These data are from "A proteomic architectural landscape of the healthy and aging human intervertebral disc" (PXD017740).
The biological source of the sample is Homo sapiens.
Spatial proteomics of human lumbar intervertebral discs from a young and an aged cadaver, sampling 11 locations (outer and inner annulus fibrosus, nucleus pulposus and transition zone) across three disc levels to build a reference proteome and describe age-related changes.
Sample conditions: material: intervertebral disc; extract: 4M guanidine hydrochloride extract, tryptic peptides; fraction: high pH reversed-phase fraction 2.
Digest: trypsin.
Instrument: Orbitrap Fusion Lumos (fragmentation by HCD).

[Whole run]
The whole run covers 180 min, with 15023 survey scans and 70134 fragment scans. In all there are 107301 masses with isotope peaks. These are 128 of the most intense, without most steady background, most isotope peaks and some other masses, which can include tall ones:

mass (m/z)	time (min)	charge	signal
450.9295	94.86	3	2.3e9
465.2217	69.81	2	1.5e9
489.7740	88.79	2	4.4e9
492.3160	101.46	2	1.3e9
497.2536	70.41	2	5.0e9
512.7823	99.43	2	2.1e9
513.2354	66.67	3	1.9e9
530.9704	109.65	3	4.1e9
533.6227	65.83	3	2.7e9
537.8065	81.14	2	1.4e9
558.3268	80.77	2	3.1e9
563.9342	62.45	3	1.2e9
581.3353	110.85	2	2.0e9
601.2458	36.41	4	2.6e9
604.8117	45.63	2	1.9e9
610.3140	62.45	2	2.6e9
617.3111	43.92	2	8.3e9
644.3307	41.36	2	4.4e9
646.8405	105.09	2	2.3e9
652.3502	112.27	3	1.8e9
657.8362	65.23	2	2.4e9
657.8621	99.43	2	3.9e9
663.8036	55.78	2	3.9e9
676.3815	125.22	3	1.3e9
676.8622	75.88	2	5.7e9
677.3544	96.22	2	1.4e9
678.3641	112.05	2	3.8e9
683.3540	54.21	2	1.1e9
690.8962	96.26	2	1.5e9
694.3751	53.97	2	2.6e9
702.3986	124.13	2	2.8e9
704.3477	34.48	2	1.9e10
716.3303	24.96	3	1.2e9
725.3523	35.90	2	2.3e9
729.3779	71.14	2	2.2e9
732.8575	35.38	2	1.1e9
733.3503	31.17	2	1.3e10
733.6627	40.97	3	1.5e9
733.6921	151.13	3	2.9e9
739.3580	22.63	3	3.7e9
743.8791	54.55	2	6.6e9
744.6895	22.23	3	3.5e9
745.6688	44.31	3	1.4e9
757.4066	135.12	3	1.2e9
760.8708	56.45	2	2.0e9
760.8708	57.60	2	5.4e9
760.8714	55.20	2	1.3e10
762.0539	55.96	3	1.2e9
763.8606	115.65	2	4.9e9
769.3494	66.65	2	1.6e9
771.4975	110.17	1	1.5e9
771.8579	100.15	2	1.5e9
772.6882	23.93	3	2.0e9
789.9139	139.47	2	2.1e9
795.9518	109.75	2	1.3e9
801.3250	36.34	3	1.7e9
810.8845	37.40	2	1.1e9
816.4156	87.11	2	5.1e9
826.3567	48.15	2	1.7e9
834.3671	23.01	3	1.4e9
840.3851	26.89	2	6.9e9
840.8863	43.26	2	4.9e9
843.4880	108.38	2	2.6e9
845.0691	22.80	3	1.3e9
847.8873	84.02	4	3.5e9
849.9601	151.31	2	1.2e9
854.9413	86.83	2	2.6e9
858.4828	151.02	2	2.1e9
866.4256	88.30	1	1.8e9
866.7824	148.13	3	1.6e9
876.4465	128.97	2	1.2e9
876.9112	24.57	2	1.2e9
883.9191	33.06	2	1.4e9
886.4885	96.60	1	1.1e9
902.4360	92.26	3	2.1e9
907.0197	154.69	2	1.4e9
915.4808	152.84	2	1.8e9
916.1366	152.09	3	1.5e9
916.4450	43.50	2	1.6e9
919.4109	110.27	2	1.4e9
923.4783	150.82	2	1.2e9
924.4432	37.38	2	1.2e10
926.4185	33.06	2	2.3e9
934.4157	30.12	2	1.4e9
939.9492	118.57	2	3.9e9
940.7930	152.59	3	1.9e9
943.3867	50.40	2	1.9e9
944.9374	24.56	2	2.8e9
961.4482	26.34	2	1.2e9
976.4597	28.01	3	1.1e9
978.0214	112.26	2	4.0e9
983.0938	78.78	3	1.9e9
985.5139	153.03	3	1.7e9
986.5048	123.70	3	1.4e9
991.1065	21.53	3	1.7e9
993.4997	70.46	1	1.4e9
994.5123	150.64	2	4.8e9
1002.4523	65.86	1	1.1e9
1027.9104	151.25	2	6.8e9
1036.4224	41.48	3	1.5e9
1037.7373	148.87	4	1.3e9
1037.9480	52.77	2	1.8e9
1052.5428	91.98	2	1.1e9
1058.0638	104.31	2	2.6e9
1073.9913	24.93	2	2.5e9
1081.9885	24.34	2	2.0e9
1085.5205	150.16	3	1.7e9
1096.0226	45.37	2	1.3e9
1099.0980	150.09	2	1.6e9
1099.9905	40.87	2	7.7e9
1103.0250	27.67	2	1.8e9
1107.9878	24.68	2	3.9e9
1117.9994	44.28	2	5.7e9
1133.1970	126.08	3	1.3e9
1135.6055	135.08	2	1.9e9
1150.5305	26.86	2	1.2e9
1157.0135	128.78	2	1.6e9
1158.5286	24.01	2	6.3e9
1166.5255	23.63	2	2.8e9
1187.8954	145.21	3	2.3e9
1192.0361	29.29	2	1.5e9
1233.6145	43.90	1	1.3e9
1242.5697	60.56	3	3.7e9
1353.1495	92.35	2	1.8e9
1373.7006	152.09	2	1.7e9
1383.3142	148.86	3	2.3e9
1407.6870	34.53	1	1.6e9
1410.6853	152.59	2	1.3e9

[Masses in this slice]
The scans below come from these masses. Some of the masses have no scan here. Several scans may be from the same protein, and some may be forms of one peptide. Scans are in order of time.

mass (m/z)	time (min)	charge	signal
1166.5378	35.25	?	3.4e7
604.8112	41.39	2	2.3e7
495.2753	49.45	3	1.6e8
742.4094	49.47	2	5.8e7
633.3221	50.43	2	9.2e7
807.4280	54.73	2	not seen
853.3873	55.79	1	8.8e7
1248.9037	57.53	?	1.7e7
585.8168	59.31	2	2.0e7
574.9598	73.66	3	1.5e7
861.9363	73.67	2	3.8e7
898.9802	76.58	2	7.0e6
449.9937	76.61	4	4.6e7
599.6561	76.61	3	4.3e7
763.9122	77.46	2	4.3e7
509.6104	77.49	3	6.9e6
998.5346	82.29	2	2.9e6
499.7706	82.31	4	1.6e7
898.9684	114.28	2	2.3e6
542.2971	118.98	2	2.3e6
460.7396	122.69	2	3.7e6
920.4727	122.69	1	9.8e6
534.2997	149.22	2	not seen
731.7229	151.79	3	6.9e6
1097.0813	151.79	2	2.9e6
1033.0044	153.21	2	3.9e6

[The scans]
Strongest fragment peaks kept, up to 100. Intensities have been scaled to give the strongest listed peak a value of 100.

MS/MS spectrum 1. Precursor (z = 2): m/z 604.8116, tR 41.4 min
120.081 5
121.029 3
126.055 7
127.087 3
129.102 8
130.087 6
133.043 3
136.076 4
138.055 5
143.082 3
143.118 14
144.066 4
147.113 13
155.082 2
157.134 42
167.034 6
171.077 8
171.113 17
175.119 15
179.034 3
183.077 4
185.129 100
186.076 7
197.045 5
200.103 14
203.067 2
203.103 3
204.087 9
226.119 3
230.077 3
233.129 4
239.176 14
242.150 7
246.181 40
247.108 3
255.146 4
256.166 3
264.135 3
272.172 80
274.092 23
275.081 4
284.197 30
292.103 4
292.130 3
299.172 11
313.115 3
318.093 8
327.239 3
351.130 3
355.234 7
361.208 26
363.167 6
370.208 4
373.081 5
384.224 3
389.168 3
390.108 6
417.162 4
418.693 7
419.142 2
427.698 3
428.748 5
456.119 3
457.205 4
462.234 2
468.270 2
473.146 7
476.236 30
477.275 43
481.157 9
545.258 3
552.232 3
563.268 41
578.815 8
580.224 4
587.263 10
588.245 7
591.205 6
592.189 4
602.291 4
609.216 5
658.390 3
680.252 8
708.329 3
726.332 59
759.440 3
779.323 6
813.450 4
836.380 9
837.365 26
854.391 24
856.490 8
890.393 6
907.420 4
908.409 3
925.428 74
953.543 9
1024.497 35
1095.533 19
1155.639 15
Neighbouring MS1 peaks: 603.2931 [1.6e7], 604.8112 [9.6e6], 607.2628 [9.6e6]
Match: IAVAQYSDDVK
Reliability: 99%
Source protein: Collagen alpha-3(VI) chain (COL6A3, P12111)
Identified fragments: 129.102 y1-H2O+; 130.087 y1-NH3+; 136.076 immonium Y; 143.118 int(AV-CO); 147.113 y1+; 157.134 a2+; 171.113 int(AV); 185.129 b2+; 200.103 int(AQ); 203.067 int(SD); 242.150 int(AVA); 246.181 y2+; 264.135 int(QY-CO); 284.197 b3+; 292.130 int(QY); 299.172 int(VAQ); 318.093 int(SDD); 327.239 a4+; 355.234 b4+; 361.208 y3+; 363.167 int(AQY); 370.208 int(AVAQ); 417.162 int(SDDV); 418.693 y7-H2O++; 427.698 y7++; 462.234 int(VAQY); 476.236 y4+; 481.157 int(YSDD); 545.258 y5-H2O+; 563.268 y5+; 726.332 y6+; 836.380 y7-H2O+; 837.365 y7-NH3+; 854.391 y7+; 907.420 y8-H2O+; 908.409 y8-NH3+; 925.428 y8+; 1024.497 y9+; 1095.533 y10+

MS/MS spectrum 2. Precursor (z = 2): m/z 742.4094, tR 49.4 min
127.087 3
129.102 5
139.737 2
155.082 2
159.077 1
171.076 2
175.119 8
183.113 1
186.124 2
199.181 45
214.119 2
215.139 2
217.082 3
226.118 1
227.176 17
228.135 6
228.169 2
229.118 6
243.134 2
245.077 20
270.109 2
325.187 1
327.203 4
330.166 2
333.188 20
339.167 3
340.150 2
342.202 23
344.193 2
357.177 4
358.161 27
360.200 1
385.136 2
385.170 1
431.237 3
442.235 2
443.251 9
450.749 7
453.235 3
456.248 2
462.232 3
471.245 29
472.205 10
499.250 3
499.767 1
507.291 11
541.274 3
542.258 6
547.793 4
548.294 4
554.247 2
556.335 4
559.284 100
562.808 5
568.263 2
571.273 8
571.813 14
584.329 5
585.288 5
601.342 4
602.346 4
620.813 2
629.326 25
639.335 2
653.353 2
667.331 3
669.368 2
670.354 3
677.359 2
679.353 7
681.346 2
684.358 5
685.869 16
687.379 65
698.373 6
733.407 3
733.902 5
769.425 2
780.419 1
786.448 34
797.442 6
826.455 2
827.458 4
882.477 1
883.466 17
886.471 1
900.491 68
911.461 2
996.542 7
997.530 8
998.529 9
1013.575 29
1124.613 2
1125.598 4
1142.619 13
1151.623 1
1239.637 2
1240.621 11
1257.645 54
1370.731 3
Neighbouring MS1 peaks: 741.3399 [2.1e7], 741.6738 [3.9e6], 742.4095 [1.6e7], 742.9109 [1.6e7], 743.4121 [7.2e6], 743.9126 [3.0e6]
Match: IIDELNVKPEGTR
Reliability: 99%
Source protein: Collagen alpha-3(VI) chain (COL6A3, P12111)
Identified fragments: 159.077 int(GT); 175.119 y1+; 186.124 int(NV-CO); 199.181 a2+; 214.119 int(NV); 215.139 int(EL-CO); 217.082 int(DE-CO); 227.176 b2+; 228.135 int(LN); 228.169 int(VK); 229.118 int(ID); 243.134 int(EL); 245.077 int(DE); 327.203 int(LNV); 333.188 y3+; 339.167 int(ELN-H2O); 340.150 int(IDE-H2O); 342.202 b3+; 344.193 y6++; 357.177 int(ELN); 358.161 int(IDE); 385.170 int(PEGT); 442.235 y8-NH3++; 443.251 a4+; 450.749 y8++; 453.235 b4-H2O+; 456.248 int(ELNV); 462.232 y4+; 471.245 b4+; 472.205 int(DELN); 507.291 y9++; 541.274 y5-H2O+; 542.258 y5-NH3+; 556.335 a5+; 559.284 y5+; 562.808 y10-H2O++; 571.813 y10++; 584.329 b5+; 620.813 y11-NH3++; 629.326 y11++; 669.368 y6-H2O+; 670.354 y6-NH3+; 677.359 y12-NH3++; 681.346 b6-NH3+; 685.869 y12++; 687.379 y6+; 698.373 b6+; 733.407 parent-H2O++; 733.902 parent-NH3++; 769.425 y7-NH3+; 780.419 b7-NH3+; 786.448 y7+; 797.442 b7+; 882.477 y8-H2O+; 883.466 y8-NH3+; 900.491 y8+; 996.542 y9-NH3+; 1013.575 y9+; 1124.613 y10-H2O+; 1125.598 y10-NH3+; 1142.619 y10+; 1151.623 b10+; 1239.637 y11-H2O+; 1240.621 y11-NH3+; 1257.645 y11+; 1370.731 y12+

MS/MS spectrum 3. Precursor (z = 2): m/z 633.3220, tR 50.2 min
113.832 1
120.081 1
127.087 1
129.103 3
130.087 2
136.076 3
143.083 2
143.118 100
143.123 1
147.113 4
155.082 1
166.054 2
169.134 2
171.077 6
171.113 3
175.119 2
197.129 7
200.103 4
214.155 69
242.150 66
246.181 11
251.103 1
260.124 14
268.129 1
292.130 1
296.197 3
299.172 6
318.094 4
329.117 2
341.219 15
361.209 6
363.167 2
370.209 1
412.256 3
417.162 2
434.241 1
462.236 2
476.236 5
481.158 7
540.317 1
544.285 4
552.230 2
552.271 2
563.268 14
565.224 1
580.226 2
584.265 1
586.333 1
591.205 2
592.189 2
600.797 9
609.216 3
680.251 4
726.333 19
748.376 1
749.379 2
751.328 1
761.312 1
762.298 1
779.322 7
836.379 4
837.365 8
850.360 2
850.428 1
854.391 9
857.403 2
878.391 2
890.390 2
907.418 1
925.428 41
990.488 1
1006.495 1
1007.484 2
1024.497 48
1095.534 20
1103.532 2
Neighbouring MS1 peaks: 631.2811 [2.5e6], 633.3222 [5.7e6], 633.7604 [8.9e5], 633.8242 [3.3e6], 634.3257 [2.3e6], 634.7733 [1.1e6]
Compared with scan 1, this peptide measures about 57.02 Da heavier. Shared peaks include scan 1's y3+, y4+, y5+, y6+, y7+, y8+, y9+ and y10+. Moved by the same mass: that scan's b2+ to 242.150, b3+ to 341.219, b4+ to 412.256.
Match: (cam)-IAVAQYSDDVK
Reliability: 85%
Source protein: Collagen alpha-3(VI) chain (COL6A3, P12111)
Identified fragments: 129.103 y1-H2O+; 130.087 y1-NH3+; 136.076 immonium Y; 143.118 a1+; 147.113 y1+; 171.113 b1+; 200.103 int(AQ); 214.155 a2+; 242.150 b2+; 246.181 y2+; 251.103 int(YS); 292.130 int(QY); 299.172 int(VAQ); 318.094 int(SDD); 341.219 b3+; 361.209 y3+; 363.167 int(AQY); 370.209 int(AVAQ); 412.256 b4+; 417.162 int(SDDV); 462.236 int(VAQY); 476.236 y4+; 481.158 int(YSDD); 540.317 b5+; 563.268 y5+; 726.333 y6+; 836.379 y7-H2O+; 837.365 y7-NH3+; 854.391 y7+; 907.418 y8-H2O+; 925.428 y8+; 1006.495 y9-H2O+; 1024.497 y9+; 1095.534 y10+

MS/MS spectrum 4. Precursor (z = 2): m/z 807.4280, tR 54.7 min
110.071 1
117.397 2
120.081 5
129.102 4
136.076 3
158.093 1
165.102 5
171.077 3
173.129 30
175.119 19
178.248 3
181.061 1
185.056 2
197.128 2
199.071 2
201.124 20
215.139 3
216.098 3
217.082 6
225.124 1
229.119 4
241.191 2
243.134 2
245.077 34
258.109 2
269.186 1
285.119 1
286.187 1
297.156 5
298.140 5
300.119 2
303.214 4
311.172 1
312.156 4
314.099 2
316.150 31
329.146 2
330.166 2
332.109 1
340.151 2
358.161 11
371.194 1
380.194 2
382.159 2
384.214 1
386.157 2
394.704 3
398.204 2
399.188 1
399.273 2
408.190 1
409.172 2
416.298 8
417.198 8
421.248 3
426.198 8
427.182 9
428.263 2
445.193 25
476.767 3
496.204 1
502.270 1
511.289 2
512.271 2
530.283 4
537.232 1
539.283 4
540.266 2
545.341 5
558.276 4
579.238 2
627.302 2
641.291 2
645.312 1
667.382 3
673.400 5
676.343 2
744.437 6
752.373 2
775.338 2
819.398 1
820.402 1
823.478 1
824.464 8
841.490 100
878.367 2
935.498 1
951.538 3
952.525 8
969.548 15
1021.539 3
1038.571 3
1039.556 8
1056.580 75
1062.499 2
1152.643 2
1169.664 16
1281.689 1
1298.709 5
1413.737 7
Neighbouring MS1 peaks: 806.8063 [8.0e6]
Match: SLDEISQPAQELKR
Reliability: 99%
Source protein: Collagen alpha-3(VI) chain (COL6A3, P12111)
Identified fragments: 158.093 y1-NH3+; 173.129 a2+; 175.119 y1+; 201.124 b2+; 215.139 int(EI-CO); 216.098 int(SQ); 217.082 int(DE-CO); 225.124 int(EI-H2O); 229.119 int(LD); 243.134 int(EI); 245.077 int(DE); 258.109 int(QE); 286.187 y2-NH3+; 297.156 int(QPA); 298.140 b3-H2O+; 303.214 y2+; 312.156 int(EIS-H2O); 316.150 b3+; 329.146 int(AQE); 330.166 int(EIS); 340.151 int(LDE-H2O); 358.161 int(LDE); 371.194 int(QEL); 399.273 y3-NH3+; 416.298 y3+; 417.198 a4+; 421.248 y7++; 426.198 int(PAQE); 427.182 b4-H2O+; 445.193 b4+; 476.767 y8-NH3++; 530.283 a5+; 539.283 int(PAQEL); 540.266 b5-H2O+; 545.341 y4+; 558.276 b5+; 627.302 b6-H2O+; 645.312 b6+; 667.382 int(PAQELK); 673.400 y5+; 744.437 y6+; 823.478 y7-H2O+; 824.464 y7-NH3+; 841.490 y7+; 951.538 y8-H2O+; 952.525 y8-NH3+; 969.548 y8+; 1038.571 y9-H2O+; 1039.556 y9-NH3+; 1056.580 y9+; 1152.643 y10-NH3+; 1169.664 y10+; 1281.689 y11-NH3+; 1298.709 y11+; 1413.737 y12+

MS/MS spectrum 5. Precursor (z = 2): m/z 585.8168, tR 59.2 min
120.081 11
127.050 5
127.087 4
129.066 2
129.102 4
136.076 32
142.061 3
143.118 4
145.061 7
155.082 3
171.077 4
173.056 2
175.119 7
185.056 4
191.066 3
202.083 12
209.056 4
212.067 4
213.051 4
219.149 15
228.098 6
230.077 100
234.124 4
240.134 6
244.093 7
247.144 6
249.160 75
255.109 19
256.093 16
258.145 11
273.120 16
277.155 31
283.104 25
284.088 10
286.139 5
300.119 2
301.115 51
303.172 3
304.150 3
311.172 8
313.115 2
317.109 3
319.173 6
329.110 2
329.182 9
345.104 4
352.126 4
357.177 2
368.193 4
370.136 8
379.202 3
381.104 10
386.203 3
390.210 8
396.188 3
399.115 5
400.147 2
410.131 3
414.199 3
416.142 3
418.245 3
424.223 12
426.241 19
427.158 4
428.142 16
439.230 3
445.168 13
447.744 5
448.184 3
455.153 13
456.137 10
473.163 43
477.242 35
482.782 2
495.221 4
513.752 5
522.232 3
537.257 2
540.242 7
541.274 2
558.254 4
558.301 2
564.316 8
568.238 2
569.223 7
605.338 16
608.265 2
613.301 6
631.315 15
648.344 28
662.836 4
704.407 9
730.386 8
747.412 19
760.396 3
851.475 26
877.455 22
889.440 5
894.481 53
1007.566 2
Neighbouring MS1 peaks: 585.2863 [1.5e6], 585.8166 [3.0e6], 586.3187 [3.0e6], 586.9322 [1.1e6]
Match: YIFVK(carb)SAGSR
Reliability: 85%
Source protein: Collagen alpha-3(VI) chain (COL6A3, P12111)
Identified fragments: 120.081 immonium F; 136.076 immonium Y; 175.119 y1+; 249.160 a2+; 277.155 b2+; 319.173 y3+; 390.210 y4+; 418.245 int(FVK(carb)); 424.223 b3+; 439.230 y8-NH3++; 447.744 y8++; 477.242 y5+; 631.315 y6-NH3+; 648.344 y6+; 730.386 y7-NH3+; 747.412 y7+; 877.455 y8-NH3+; 894.481 y8+; 1007.566 y9+

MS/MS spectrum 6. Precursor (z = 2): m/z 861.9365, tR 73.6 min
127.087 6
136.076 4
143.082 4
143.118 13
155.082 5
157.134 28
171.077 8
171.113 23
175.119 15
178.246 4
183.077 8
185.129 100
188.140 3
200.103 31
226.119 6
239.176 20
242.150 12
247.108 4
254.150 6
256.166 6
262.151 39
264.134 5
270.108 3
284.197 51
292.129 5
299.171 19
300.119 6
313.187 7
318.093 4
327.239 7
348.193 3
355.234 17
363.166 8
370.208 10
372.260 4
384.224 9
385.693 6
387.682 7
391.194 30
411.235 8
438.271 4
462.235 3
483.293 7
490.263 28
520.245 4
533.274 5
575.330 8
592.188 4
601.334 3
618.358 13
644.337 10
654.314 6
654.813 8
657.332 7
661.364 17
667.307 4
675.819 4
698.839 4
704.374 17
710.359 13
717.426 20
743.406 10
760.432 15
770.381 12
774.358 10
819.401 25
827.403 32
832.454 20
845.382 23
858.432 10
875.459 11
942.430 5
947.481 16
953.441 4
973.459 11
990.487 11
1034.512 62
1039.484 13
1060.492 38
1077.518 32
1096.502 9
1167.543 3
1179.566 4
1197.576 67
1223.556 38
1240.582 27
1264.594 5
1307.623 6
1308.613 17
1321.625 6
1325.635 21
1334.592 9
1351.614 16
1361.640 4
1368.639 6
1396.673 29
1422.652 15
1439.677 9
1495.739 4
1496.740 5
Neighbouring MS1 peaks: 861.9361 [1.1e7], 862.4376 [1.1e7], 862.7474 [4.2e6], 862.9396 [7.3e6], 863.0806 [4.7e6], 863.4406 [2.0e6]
Against scan 1, this peptide measures about 514.25 Da heavier. The peaks in common include scan 1's b2+, b3+ and b4+. Moved by the same mass: scan 1's y1+ to 661.364 (y5+ here), y2+ to 760.432 (y6+ here), y3+ to 875.459 (y7+ here), y4+ to 990.487 (y8+ here), y5+ to 1077.518 (y9+ here).
Match: IAVAQYSDDVK(carb)VESR
Reliability: 90%
Source protein: Collagen alpha-3(VI) chain (COL6A3, P12111)
Identified fragments: 136.076 immonium Y; 143.118 int(AV-CO); 157.134 a2+; 171.113 int(AV); 175.119 y1+; 185.129 b2+; 200.103 int(AQ); 242.150 int(AVA); 262.151 y2+; 264.134 int(QY-CO); 284.197 b3+; 292.129 int(QY); 299.171 int(VAQ); 318.093 int(SDD); 327.239 a4+; 355.234 b4+; 363.166 int(AQY); 370.208 int(AVAQ); 391.194 y3+; 462.235 int(VAQY); 483.293 b5+; 490.263 y4+; 644.337 y5-NH3+; 661.364 y5+; 675.819 y11-H2O++; 743.406 y6-NH3+; 760.432 y6+; 858.432 y7-NH3+; 875.459 y7+; 973.459 y8-NH3+; 990.487 y8+; 1060.492 y9-NH3+; 1077.518 y9+; 1223.556 y10-NH3+; 1240.582 y10+; 1351.614 y11-NH3+; 1368.639 y11+; 1422.652 y12-NH3+; 1439.677 y12+

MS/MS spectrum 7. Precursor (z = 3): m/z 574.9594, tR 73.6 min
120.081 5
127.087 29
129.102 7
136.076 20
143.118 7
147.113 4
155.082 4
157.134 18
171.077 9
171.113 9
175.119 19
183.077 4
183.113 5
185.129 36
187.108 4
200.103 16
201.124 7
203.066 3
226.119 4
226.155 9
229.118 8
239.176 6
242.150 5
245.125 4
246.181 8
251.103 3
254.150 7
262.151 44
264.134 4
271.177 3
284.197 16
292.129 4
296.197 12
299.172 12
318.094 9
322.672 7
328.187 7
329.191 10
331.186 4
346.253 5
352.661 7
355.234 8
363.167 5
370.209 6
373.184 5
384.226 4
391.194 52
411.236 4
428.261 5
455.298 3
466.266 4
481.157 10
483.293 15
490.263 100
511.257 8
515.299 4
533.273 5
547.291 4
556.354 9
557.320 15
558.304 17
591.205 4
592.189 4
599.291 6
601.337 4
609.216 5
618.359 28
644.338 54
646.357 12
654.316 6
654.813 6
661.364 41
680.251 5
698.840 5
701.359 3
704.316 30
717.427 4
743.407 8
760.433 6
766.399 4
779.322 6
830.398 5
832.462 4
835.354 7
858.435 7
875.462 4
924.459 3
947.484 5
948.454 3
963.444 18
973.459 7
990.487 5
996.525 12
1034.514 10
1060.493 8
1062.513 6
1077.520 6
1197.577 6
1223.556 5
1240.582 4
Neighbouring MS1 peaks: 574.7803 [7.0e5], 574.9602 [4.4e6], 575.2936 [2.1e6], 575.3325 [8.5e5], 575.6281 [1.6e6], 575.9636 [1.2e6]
The same neutral mass as scan 6, in a different charge state and at about the same time. The peaks in common include that scan's y3+, y4+, y5+, y6+, y7+, y8+, y9+ and y10+.
Match: IAVAQYSDDVK(carb)VESR
Reliability: 90%
Source protein: Collagen alpha-3(VI) chain (COL6A3, P12111)
Identified fragments: 136.076 immonium Y; 143.118 int(AV-CO); 157.134 a2+; 171.113 int(AV); 175.119 y1+; 185.129 b2+; 200.103 int(AQ); 201.124 int(VE-CO); 203.066 int(SD); 229.118 int(VE); 242.150 int(AVA); 245.125 y2-NH3+; 251.103 int(YS); 262.151 y2+; 264.134 int(QY-CO); 271.177 int(VK(carb)); 284.197 b3+; 292.129 int(QY); 299.172 int(VAQ); 318.094 int(SDD); 322.672 y5-NH3++; 331.186 y5++; 355.234 b4+; 363.167 int(AQY); 370.209 int(AVAQ); 373.184 y3-H2O+; 391.194 y3+; 455.298 a5+; 466.266 b5-NH3+; 481.157 int(YSDD); 483.293 b5+; 490.263 y4+; 618.359 a6+; 644.338 y5-NH3+; 646.357 b6+; 661.364 y5+; 743.407 y6-NH3+; 760.433 y6+; 830.398 b8-H2O+; 858.435 y7-NH3+; 875.462 y7+; 963.444 b9+; 973.459 y8-NH3+; 990.487 y8+; 1034.514 a10+; 1060.493 y9-NH3+; 1062.513 b10+; 1077.520 y9+; 1223.556 y10-NH3+; 1240.582 y10+

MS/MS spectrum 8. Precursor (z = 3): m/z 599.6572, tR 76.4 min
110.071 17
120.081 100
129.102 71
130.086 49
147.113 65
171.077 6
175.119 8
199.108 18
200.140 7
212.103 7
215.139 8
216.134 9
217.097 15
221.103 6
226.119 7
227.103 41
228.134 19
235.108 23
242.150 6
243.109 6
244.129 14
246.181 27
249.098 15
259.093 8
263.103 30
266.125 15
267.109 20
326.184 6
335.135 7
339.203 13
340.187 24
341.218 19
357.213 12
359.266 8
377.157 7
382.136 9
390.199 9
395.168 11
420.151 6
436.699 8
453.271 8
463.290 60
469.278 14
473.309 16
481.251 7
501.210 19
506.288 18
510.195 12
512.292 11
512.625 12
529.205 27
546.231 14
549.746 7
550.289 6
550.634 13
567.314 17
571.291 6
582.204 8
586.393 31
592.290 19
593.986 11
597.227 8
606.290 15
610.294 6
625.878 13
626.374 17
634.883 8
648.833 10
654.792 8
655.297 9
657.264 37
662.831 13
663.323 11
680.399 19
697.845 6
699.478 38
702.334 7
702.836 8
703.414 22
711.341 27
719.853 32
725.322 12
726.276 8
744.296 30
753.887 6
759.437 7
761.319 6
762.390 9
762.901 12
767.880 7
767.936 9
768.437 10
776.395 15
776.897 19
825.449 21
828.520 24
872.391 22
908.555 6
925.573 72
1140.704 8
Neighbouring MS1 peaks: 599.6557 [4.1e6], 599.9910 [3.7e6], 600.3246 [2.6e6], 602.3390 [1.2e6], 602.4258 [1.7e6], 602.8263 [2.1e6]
Match: FDEHQSKPEILNLVK
Reliability: 99%
Source protein: Collagen alpha-3(VI) chain (COL6A3, P12111)
Identified fragments: 110.071 immonium H; 120.081 immonium F; 129.102 y1-H2O+; 130.086 y1-NH3+; 147.113 y1+; 199.108 int(PE-CO); 200.140 int(LN-CO); 216.134 int(SK); 227.103 int(PE); 228.134 int(LN); 235.108 a2+; 246.181 y2+; 249.098 int(EH-H2O); 263.103 b2+; 266.125 int(HQ); 267.109 int(EH); 340.187 int(PEI); 341.218 int(ILN); 359.266 y3+; 377.157 int(EHQ-H2O); 382.136 int(DEH); 395.168 int(EHQ); 436.699 b7++; 453.271 int(PEIL); 463.290 y8++; 469.278 y12+++; 473.309 y4+; 481.251 int(HQSK); 501.210 a4+; 510.195 int(DEHQ); 512.292 y13+++; 512.625 y13+++ iso1; 529.205 b4+; 549.746 b9++; 550.634 y14+++; 567.314 int(PEILN); 586.393 y5+; 593.986 parent-NH3+++; 606.290 b10++; 625.878 y11-H2O++; 626.374 y11-NH3++; 634.883 y11++; 657.264 b5+; 662.831 b11++; 680.399 int(PEILNL); 699.478 y6+; 703.414 y12++; 711.341 b12-NH3++; 719.853 b12++; 744.296 b6+; 767.880 b13-NH3++; 767.936 y13++; 768.437 y13++ iso1; 776.395 b13++; 776.897 b13++ iso1; 825.449 y14++; 828.520 y7+; 872.391 b7+; 908.555 y8-NH3+; 925.573 y8+; 1140.704 y10+

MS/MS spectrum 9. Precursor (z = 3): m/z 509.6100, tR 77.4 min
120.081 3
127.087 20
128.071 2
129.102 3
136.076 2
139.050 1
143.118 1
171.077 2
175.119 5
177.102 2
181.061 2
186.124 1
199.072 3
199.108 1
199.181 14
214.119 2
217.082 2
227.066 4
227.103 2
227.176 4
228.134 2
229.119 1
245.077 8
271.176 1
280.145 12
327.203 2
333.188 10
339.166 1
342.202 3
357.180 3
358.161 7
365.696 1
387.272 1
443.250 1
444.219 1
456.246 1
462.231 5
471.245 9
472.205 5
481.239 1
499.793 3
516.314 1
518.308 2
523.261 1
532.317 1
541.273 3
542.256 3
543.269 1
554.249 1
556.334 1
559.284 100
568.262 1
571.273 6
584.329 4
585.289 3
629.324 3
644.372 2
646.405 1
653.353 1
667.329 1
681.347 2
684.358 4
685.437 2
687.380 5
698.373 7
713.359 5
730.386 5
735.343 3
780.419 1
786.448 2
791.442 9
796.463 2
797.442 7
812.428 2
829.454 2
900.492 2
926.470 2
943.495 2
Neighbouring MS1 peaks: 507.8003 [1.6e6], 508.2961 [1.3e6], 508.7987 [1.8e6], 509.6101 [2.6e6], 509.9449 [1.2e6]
Against scan 2, the neutral mass is about 43.00 Da heavier. Recurring here: scan 2's b4+, b5+, b6+, b7+, y1+, y3+, y4+ and y5+. Moved by the same mass, divided by the ion's charge: scan 2's y6+ to 730.386, y6++ to 365.696, y7+ to 829.454, y8+ to 943.495.
Match: IIDELNVK(carb)PEGTR
Reliability: 90%
Source protein: Collagen alpha-3(VI) chain (COL6A3, P12111)
Identified fragments: 175.119 y1+; 186.124 int(NV-CO); 199.108 int(PE-CO); 199.181 a2+; 214.119 int(NV); 217.082 int(DE-CO); 227.066 int(DE-H2O); 227.103 int(PE); 227.176 b2+; 228.134 int(LN); 229.119 int(ID); 245.077 int(DE); 271.176 int(VK(carb)); 280.145 y5++; 327.203 int(LNV); 333.188 y3+; 342.202 b3+; 357.180 y6-NH3++; 358.161 int(IDE); 365.696 y6++; 443.250 a4+; 444.219 y4-H2O+; 456.246 int(ELNV); 462.231 y4+; 471.245 b4+; 472.205 int(DELN); 541.273 y5-H2O+; 542.256 y5-NH3+; 556.334 a5+; 559.284 y5+; 584.329 b5+; 681.347 b6-NH3+; 698.373 b6+; 713.359 y6-NH3+; 730.386 y6+; 780.419 b7-NH3+; 797.442 b7+; 812.428 y7-NH3+; 829.454 y7+; 926.470 y8-NH3+; 943.495 y8+

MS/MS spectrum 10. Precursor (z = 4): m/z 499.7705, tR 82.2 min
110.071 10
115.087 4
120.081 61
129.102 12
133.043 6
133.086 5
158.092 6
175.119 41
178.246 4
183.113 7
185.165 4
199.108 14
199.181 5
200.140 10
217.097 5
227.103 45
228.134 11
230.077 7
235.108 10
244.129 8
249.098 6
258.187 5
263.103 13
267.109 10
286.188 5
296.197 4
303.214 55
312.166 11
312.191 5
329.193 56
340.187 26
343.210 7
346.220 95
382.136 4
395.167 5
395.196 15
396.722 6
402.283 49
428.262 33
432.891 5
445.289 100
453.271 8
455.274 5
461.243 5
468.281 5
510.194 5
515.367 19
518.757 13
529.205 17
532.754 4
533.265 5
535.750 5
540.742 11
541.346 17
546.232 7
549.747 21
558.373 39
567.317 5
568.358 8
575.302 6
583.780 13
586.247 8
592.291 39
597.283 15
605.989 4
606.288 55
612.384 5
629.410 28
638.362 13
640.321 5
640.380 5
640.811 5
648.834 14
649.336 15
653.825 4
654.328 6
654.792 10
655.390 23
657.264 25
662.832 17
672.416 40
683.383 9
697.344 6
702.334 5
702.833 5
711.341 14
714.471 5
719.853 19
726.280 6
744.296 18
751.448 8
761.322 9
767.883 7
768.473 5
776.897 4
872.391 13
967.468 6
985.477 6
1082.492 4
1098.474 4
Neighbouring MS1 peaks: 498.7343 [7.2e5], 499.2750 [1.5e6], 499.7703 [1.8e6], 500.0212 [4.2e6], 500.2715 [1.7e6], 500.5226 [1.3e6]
Against scan 8, the neutral mass is about 199.10 Da heavier. Recurring here: that scan's b4+, b5+, b6+, b7+, b9++, b10++, b11++ and b12++. Moved by the same mass: that scan's y1+ to 346.220 (y2+ here), y2+ to 445.289 (y3+ here), y3+ to 558.373 (y4+ here), y4+ to 672.416 (y5+ here).
Match: FDEHQSKPEILNLVK(carb)R
Reliability: 90%
Source protein: Collagen alpha-3(VI) chain (COL6A3, P12111)
Identified fragments: 110.071 immonium H; 120.081 immonium F; 158.092 y1-NH3+; 175.119 y1+; 199.108 int(PE-CO); 200.140 int(LN-CO); 227.103 int(PE); 228.134 int(LN); 235.108 a2+; 249.098 int(EH-H2O); 263.103 b2+; 267.109 int(EH); 329.193 y2-NH3+; 340.187 int(PEI); 346.220 y2+; 382.136 int(DEH); 395.167 int(EHQ); 428.262 y3-NH3+; 445.289 y3+; 453.271 int(PEIL); 468.281 int(KPEI); 510.194 int(DEHQ); 529.205 b4+; 540.742 b9-H2O++; 541.346 y4-NH3+; 549.747 b9++; 558.373 y4+; 567.317 int(PEILN); 597.283 b10-H2O++; 606.288 b10++; 653.825 b11-H2O++; 654.328 b11-H2O++ iso1; 655.390 y5-NH3+; 657.264 b5+; 662.832 b11++; 672.416 y5+; 711.341 b12-NH3++; 719.853 b12++; 726.280 b6-H2O+; 744.296 b6+; 767.883 b13-NH3++; 768.473 y6-NH3+; 872.391 b7+

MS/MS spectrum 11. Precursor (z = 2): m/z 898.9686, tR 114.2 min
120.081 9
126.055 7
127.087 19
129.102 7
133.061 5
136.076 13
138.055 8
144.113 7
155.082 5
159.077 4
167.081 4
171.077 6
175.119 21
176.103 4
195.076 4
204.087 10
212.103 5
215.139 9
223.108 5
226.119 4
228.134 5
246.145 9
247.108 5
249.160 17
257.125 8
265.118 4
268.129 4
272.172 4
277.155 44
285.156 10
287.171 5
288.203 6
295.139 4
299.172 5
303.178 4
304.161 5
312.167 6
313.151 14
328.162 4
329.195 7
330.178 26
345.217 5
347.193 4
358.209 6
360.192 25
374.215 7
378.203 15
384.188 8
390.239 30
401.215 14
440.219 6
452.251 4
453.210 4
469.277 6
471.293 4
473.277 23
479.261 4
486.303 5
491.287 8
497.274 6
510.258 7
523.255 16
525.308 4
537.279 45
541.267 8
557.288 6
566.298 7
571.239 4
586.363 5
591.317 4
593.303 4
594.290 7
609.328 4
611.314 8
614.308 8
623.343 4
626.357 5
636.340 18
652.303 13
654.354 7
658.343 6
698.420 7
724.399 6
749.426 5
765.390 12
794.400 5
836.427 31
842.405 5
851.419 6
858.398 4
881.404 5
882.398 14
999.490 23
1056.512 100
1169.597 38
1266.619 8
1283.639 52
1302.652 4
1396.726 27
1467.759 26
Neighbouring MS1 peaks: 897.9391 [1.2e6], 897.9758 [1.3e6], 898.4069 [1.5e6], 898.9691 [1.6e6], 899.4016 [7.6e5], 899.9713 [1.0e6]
Match: TGK(carb)ALNLGYALDYAQR
Reliability: 90%
Source protein: Collagen alpha-3(VI) chain (COL6A3, P12111)
Identified fragments: 136.076 immonium Y; 159.077 b2+; 175.119 y1+; 228.134 int(LN); 285.156 int(NLG); 299.172 int(ALN); 303.178 y2+; 312.167 b3-H2O+; 313.151 b3-NH3+; 330.178 b3+; 374.215 y3+; 384.188 b4-NH3+; 401.215 b4+; 497.274 b5-NH3+; 537.279 y4+; 611.314 b6-NH3+; 652.303 y5+; 724.399 b7-NH3+; 765.390 y6+; 836.427 y7+; 999.490 y8+; 1056.512 y9+; 1169.597 y10+; 1266.619 y11-NH3+; 1283.639 y11+; 1396.726 y12+; 1467.759 y13+

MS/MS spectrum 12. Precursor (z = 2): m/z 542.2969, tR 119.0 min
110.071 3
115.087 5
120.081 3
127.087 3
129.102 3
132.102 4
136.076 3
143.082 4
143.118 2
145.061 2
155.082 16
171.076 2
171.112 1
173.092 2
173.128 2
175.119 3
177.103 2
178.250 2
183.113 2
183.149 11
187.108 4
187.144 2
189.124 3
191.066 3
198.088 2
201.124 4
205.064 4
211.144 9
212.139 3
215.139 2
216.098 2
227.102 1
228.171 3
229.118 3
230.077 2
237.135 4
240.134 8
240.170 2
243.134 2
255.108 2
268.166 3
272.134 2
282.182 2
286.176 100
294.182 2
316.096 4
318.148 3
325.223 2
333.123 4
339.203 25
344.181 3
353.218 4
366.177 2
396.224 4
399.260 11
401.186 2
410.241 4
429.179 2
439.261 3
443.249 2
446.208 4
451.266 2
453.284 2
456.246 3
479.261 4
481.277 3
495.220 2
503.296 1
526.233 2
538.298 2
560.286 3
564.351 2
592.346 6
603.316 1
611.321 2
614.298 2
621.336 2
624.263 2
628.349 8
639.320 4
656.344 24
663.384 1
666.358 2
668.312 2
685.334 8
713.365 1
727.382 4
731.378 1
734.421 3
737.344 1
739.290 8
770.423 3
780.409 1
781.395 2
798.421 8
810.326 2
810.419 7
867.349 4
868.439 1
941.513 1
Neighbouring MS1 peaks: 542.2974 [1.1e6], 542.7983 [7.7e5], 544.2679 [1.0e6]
Match: AAPLQGM(ox)LPGL
Reliability: 99%
Source protein: Collagen alpha-3(VI) chain (COL6A3, P12111)
Identified fragments: 115.087 a2+; 132.102 y1+; 143.082 b2+; 171.112 y2-H2O+; 189.124 y2+; 212.139 a3+; 240.134 b3+; 268.166 y3-H2O+; 282.182 int(APL); 286.176 y3+; 318.148 int(GM(ox)L); 325.223 a4+; 333.123 int(QGM(ox)); 339.203 int(PLQ); 353.218 b4+; 396.224 int(PLQG); 399.260 y4+; 410.241 int(APLQ); 446.208 int(LQGM(ox)); 453.284 a5+; 481.277 b5+; 538.298 b6+; 603.316 y6+; 621.336 b7-CH4SO+; 656.344 int(PLQGM(ox)L); 668.312 b7-NH3+; 685.334 b7+; 731.378 y7+; 734.421 b8-CH4SO+; 770.423 a8+; 780.409 b8-H2O+; 781.395 b8-NH3+; 798.421 b8+; 941.513 y9+

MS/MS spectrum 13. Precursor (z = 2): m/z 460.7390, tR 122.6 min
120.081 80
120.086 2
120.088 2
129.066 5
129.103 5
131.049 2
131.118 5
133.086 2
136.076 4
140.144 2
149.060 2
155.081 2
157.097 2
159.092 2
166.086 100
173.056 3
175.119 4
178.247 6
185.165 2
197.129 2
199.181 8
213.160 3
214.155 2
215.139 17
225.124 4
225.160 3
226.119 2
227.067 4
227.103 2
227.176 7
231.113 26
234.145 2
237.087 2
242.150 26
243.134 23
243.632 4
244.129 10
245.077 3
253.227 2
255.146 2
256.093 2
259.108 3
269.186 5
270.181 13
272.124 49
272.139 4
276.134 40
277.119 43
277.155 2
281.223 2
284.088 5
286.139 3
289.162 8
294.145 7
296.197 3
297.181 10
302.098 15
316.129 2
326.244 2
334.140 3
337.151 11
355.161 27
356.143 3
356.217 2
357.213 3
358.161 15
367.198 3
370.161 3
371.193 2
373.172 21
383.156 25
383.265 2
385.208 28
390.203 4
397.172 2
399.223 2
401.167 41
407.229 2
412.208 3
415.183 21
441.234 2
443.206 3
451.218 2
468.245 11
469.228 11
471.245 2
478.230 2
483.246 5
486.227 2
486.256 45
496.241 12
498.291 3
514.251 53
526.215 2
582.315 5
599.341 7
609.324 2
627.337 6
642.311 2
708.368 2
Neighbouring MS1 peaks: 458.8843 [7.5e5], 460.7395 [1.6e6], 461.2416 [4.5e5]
Match: IEDGVLQF
Reliability: 99%
Source protein: Collagen alpha-3(VI) chain (COL6A3, P12111)
Identified fragments: 120.081 immonium F; 166.086 y1+; 215.139 a2+; 225.124 b2-H2O+; 243.134 b2+; 270.181 int(GVL); 272.124 int(DGV); 276.134 y2-H2O+; 277.119 y2-NH3+; 284.088 int(EDG-H2O); 294.145 y2+; 302.098 int(EDG); 358.161 b3+; 385.208 int(DGVL); 390.203 y3-NH3+; 397.172 b4-H2O+; 401.167 int(EDGV); 407.229 y3+; 415.183 b4+; 486.256 a5+; 496.241 b5-H2O+; 514.251 b5+; 599.341 a6+; 609.324 b6-H2O+; 627.337 b6+

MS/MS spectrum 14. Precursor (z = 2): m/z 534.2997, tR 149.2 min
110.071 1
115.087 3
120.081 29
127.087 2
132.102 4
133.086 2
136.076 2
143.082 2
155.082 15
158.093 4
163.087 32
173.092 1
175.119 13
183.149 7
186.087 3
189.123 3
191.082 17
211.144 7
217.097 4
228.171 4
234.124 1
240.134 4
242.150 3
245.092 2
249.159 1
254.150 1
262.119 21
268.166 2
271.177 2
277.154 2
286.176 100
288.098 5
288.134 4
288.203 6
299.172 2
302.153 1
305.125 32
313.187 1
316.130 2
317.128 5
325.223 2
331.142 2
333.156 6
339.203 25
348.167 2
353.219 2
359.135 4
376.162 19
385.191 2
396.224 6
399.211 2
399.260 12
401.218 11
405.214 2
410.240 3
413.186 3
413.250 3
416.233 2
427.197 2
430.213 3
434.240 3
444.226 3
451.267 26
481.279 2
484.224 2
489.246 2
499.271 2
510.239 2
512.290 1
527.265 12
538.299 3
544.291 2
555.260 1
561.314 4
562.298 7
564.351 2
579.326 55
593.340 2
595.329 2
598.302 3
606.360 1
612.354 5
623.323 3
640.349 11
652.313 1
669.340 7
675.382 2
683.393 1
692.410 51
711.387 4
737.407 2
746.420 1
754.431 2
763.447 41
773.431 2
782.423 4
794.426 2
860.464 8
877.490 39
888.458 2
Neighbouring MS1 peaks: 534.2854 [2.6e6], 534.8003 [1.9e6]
Relative to scan 12, this peptide measures about 15.99 Da lighter. Shared peaks include that scan's b3+, b4+, b5+, b6+, y1+, y2+, y3+ and y4+. Shifted by that mass: scan 12's b7+ to 669.340, b8+ to 782.423.
Match: AAPLQGMLPGL
Reliability: 99%
Source protein: Collagen alpha-3(VI) chain (COL6A3, P12111)
Identified fragments: 115.087 a2+; 132.102 y1+; 143.082 b2+; 189.123 y2+; 240.134 b3+; 268.166 y3-H2O+; 286.176 y3+; 325.223 a4+; 353.219 b4+; 399.260 y4+; 481.279 b5+; 538.299 b6+; 652.313 b7-NH3+; 669.340 b7+; 754.431 a8+; 782.423 b8+

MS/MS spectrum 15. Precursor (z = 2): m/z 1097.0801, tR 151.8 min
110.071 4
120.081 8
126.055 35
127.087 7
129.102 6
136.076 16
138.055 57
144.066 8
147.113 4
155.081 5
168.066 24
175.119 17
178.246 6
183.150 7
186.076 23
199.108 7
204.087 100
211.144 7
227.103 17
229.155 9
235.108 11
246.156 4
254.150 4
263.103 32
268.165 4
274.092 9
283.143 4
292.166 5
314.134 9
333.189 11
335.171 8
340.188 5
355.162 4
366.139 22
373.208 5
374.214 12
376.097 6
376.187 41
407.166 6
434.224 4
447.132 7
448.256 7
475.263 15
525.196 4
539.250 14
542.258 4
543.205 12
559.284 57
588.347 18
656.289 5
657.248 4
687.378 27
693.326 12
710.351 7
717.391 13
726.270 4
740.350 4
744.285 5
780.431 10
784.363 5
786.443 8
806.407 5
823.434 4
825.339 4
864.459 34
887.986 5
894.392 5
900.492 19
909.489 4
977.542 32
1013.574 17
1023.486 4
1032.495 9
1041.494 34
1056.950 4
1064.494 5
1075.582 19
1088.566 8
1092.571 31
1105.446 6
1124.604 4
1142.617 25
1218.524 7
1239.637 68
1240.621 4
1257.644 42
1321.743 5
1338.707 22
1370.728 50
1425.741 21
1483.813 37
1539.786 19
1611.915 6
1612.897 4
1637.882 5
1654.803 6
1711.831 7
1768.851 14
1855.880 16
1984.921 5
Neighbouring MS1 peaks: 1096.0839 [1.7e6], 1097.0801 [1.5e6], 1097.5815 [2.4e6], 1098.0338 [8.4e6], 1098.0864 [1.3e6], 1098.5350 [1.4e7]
Against scan 9, the neutral mass is about 666.34 Da heavier. Shared peaks include scan 9's y1+, y3+ and y5+.
Match: DFLYK(carb)IIDELNVKPEGTR
Reliability: 90%
Source protein: Collagen alpha-3(VI) chain (COL6A3, P12111)
Identified fragments: 120.081 immonium F; 136.076 immonium Y; 175.119 y1+; 235.108 a2+; 263.103 b2+; 333.189 y3+; 376.187 b3+; 448.256 int(LYK(carb)); 539.250 b4+; 542.258 y5-NH3+; 559.284 y5+; 687.378 y6+; 693.326 b5-NH3+; 710.351 b5+; 786.443 y7+; 806.407 b6-NH3+; 823.434 b6+; 900.492 y8+; 909.489 y15++; 1013.574 y9+; 1088.566 parent-NH3++; 1124.604 y10-H2O+; 1142.617 y10+; 1239.637 y11-H2O+; 1240.621 y11-NH3+; 1257.644 y11+; 1370.728 y12+; 1483.813 y13+; 1637.882 y14-NH3+

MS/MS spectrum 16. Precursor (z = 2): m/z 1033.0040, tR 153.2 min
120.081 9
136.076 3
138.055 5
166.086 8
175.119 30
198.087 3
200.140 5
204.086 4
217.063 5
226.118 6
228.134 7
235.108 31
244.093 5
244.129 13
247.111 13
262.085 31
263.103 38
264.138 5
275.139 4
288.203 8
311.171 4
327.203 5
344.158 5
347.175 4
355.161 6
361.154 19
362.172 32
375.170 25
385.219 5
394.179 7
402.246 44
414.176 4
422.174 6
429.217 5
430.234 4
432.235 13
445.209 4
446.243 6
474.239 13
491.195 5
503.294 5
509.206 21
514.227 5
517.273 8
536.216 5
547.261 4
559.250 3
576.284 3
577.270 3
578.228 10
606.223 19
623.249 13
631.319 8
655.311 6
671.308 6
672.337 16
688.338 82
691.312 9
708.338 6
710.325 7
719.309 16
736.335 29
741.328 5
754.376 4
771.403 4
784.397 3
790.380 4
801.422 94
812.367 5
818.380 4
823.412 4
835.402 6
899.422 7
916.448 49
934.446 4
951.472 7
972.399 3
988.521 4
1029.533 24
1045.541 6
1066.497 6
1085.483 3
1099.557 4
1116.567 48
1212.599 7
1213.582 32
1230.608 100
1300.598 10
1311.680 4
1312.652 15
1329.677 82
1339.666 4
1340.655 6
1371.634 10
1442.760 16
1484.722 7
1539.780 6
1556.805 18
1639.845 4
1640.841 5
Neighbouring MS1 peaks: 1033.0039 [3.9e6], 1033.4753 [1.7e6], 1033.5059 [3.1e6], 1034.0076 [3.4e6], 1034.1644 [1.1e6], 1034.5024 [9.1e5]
Match: DFVM(ox)NLVNSLDIGNDNIR
Reliability: 99%
Source protein: Collagen alpha-3(VI) chain (COL6A3, P12111)
Identified fragments: 120.081 immonium F; 175.119 y1+; 200.140 int(NL-CO); 228.134 int(NL); 235.108 a2+; 247.111 int(VM(ox)); 262.085 int(M(ox)N); 263.103 b2+; 288.203 y2+; 327.203 int(NLV); 344.158 b3-H2O+; 361.154 int(VM(ox)N); 362.172 b3+; 375.170 int(M(ox)NL); 385.219 y3-NH3+; 394.179 int(FVM(ox)); 402.246 y3+; 445.209 b4-CH4SO+; 474.239 int(VM(ox)NL); 491.195 b4-H2O+; 509.206 b4+; 517.273 y4+; 559.250 b5-CH4SO+; 606.223 b5-NH3+; 623.249 b5+; 631.319 y5+; 671.308 y6-NH3+; 672.337 b6-CH4SO+; 688.338 y6+; 708.338 a6+; 719.309 b6-NH3+; 736.335 b6+; 771.403 b7-CH4SO+; 784.397 y7-NH3+; 801.422 y7+; 818.380 b7-NH3+; 835.402 b7+; 899.422 y8-NH3+; 916.448 y8+; 1029.533 y9+; 1116.567 y10+; 1212.599 y11-H2O+; 1213.582 y11-NH3+; 1230.608 y11+; 1312.652 y12-NH3+; 1329.677 y12+; 1442.760 y13+; 1539.780 y14-NH3+; 1556.805 y14+; 1639.845 y15-CH4SO+; 1640.841 y15-CH4SO+ iso1

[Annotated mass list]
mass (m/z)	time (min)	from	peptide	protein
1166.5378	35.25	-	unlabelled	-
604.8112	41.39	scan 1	IAVAQYSDDVK	COL6A3
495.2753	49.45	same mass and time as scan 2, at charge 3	IIDELNVKPEGTR	COL6A3
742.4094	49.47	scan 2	IIDELNVKPEGTR	COL6A3
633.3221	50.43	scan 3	(cam)-IAVAQYSDDVK	COL6A3
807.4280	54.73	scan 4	SLDEISQPAQELKR	COL6A3
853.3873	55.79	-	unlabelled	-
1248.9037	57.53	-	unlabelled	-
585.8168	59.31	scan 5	YIFVK(carb)SAGSR	COL6A3
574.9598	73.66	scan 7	IAVAQYSDDVK(carb)VESR	COL6A3
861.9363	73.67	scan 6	IAVAQYSDDVK(carb)VESR	COL6A3
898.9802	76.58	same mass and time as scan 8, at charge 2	FDEHQSKPEILNLVK	COL6A3
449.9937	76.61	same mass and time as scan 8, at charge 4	FDEHQSKPEILNLVK	COL6A3
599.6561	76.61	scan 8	FDEHQSKPEILNLVK	COL6A3
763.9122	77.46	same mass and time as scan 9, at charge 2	IIDELNVK(carb)PEGTR	COL6A3
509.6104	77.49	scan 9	IIDELNVK(carb)PEGTR	COL6A3
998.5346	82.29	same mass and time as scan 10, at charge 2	FDEHQSKPEILNLVK(carb)R	COL6A3
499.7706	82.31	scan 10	FDEHQSKPEILNLVK(carb)R	COL6A3
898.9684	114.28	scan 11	TGK(carb)ALNLGYALDYAQR	COL6A3
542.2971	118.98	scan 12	AAPLQGM(ox)LPGL	COL6A3
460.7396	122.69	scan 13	IEDGVLQF	COL6A3
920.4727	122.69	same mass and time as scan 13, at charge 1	IEDGVLQF	COL6A3
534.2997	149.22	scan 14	AAPLQGMLPGL	COL6A3
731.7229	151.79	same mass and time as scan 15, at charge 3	DFLYK(carb)IIDELNVKPEGTR	COL6A3
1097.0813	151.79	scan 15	DFLYK(carb)IIDELNVKPEGTR	COL6A3
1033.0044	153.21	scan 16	DFVM(ox)NLVNSLDIGNDNIR	COL6A3

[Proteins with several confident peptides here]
- Scans 1, 2, 3, 4, 5, 6, 7, 8, 9, 10, 11, 12, 13, 14, 15 and 16: 12 peptides of Collagen alpha-3(VI) chain (COL6A3, P12111). These scans cover residues 561-574, 610-620, 660-677, 857-905 and 910-943 of its 3177 residues.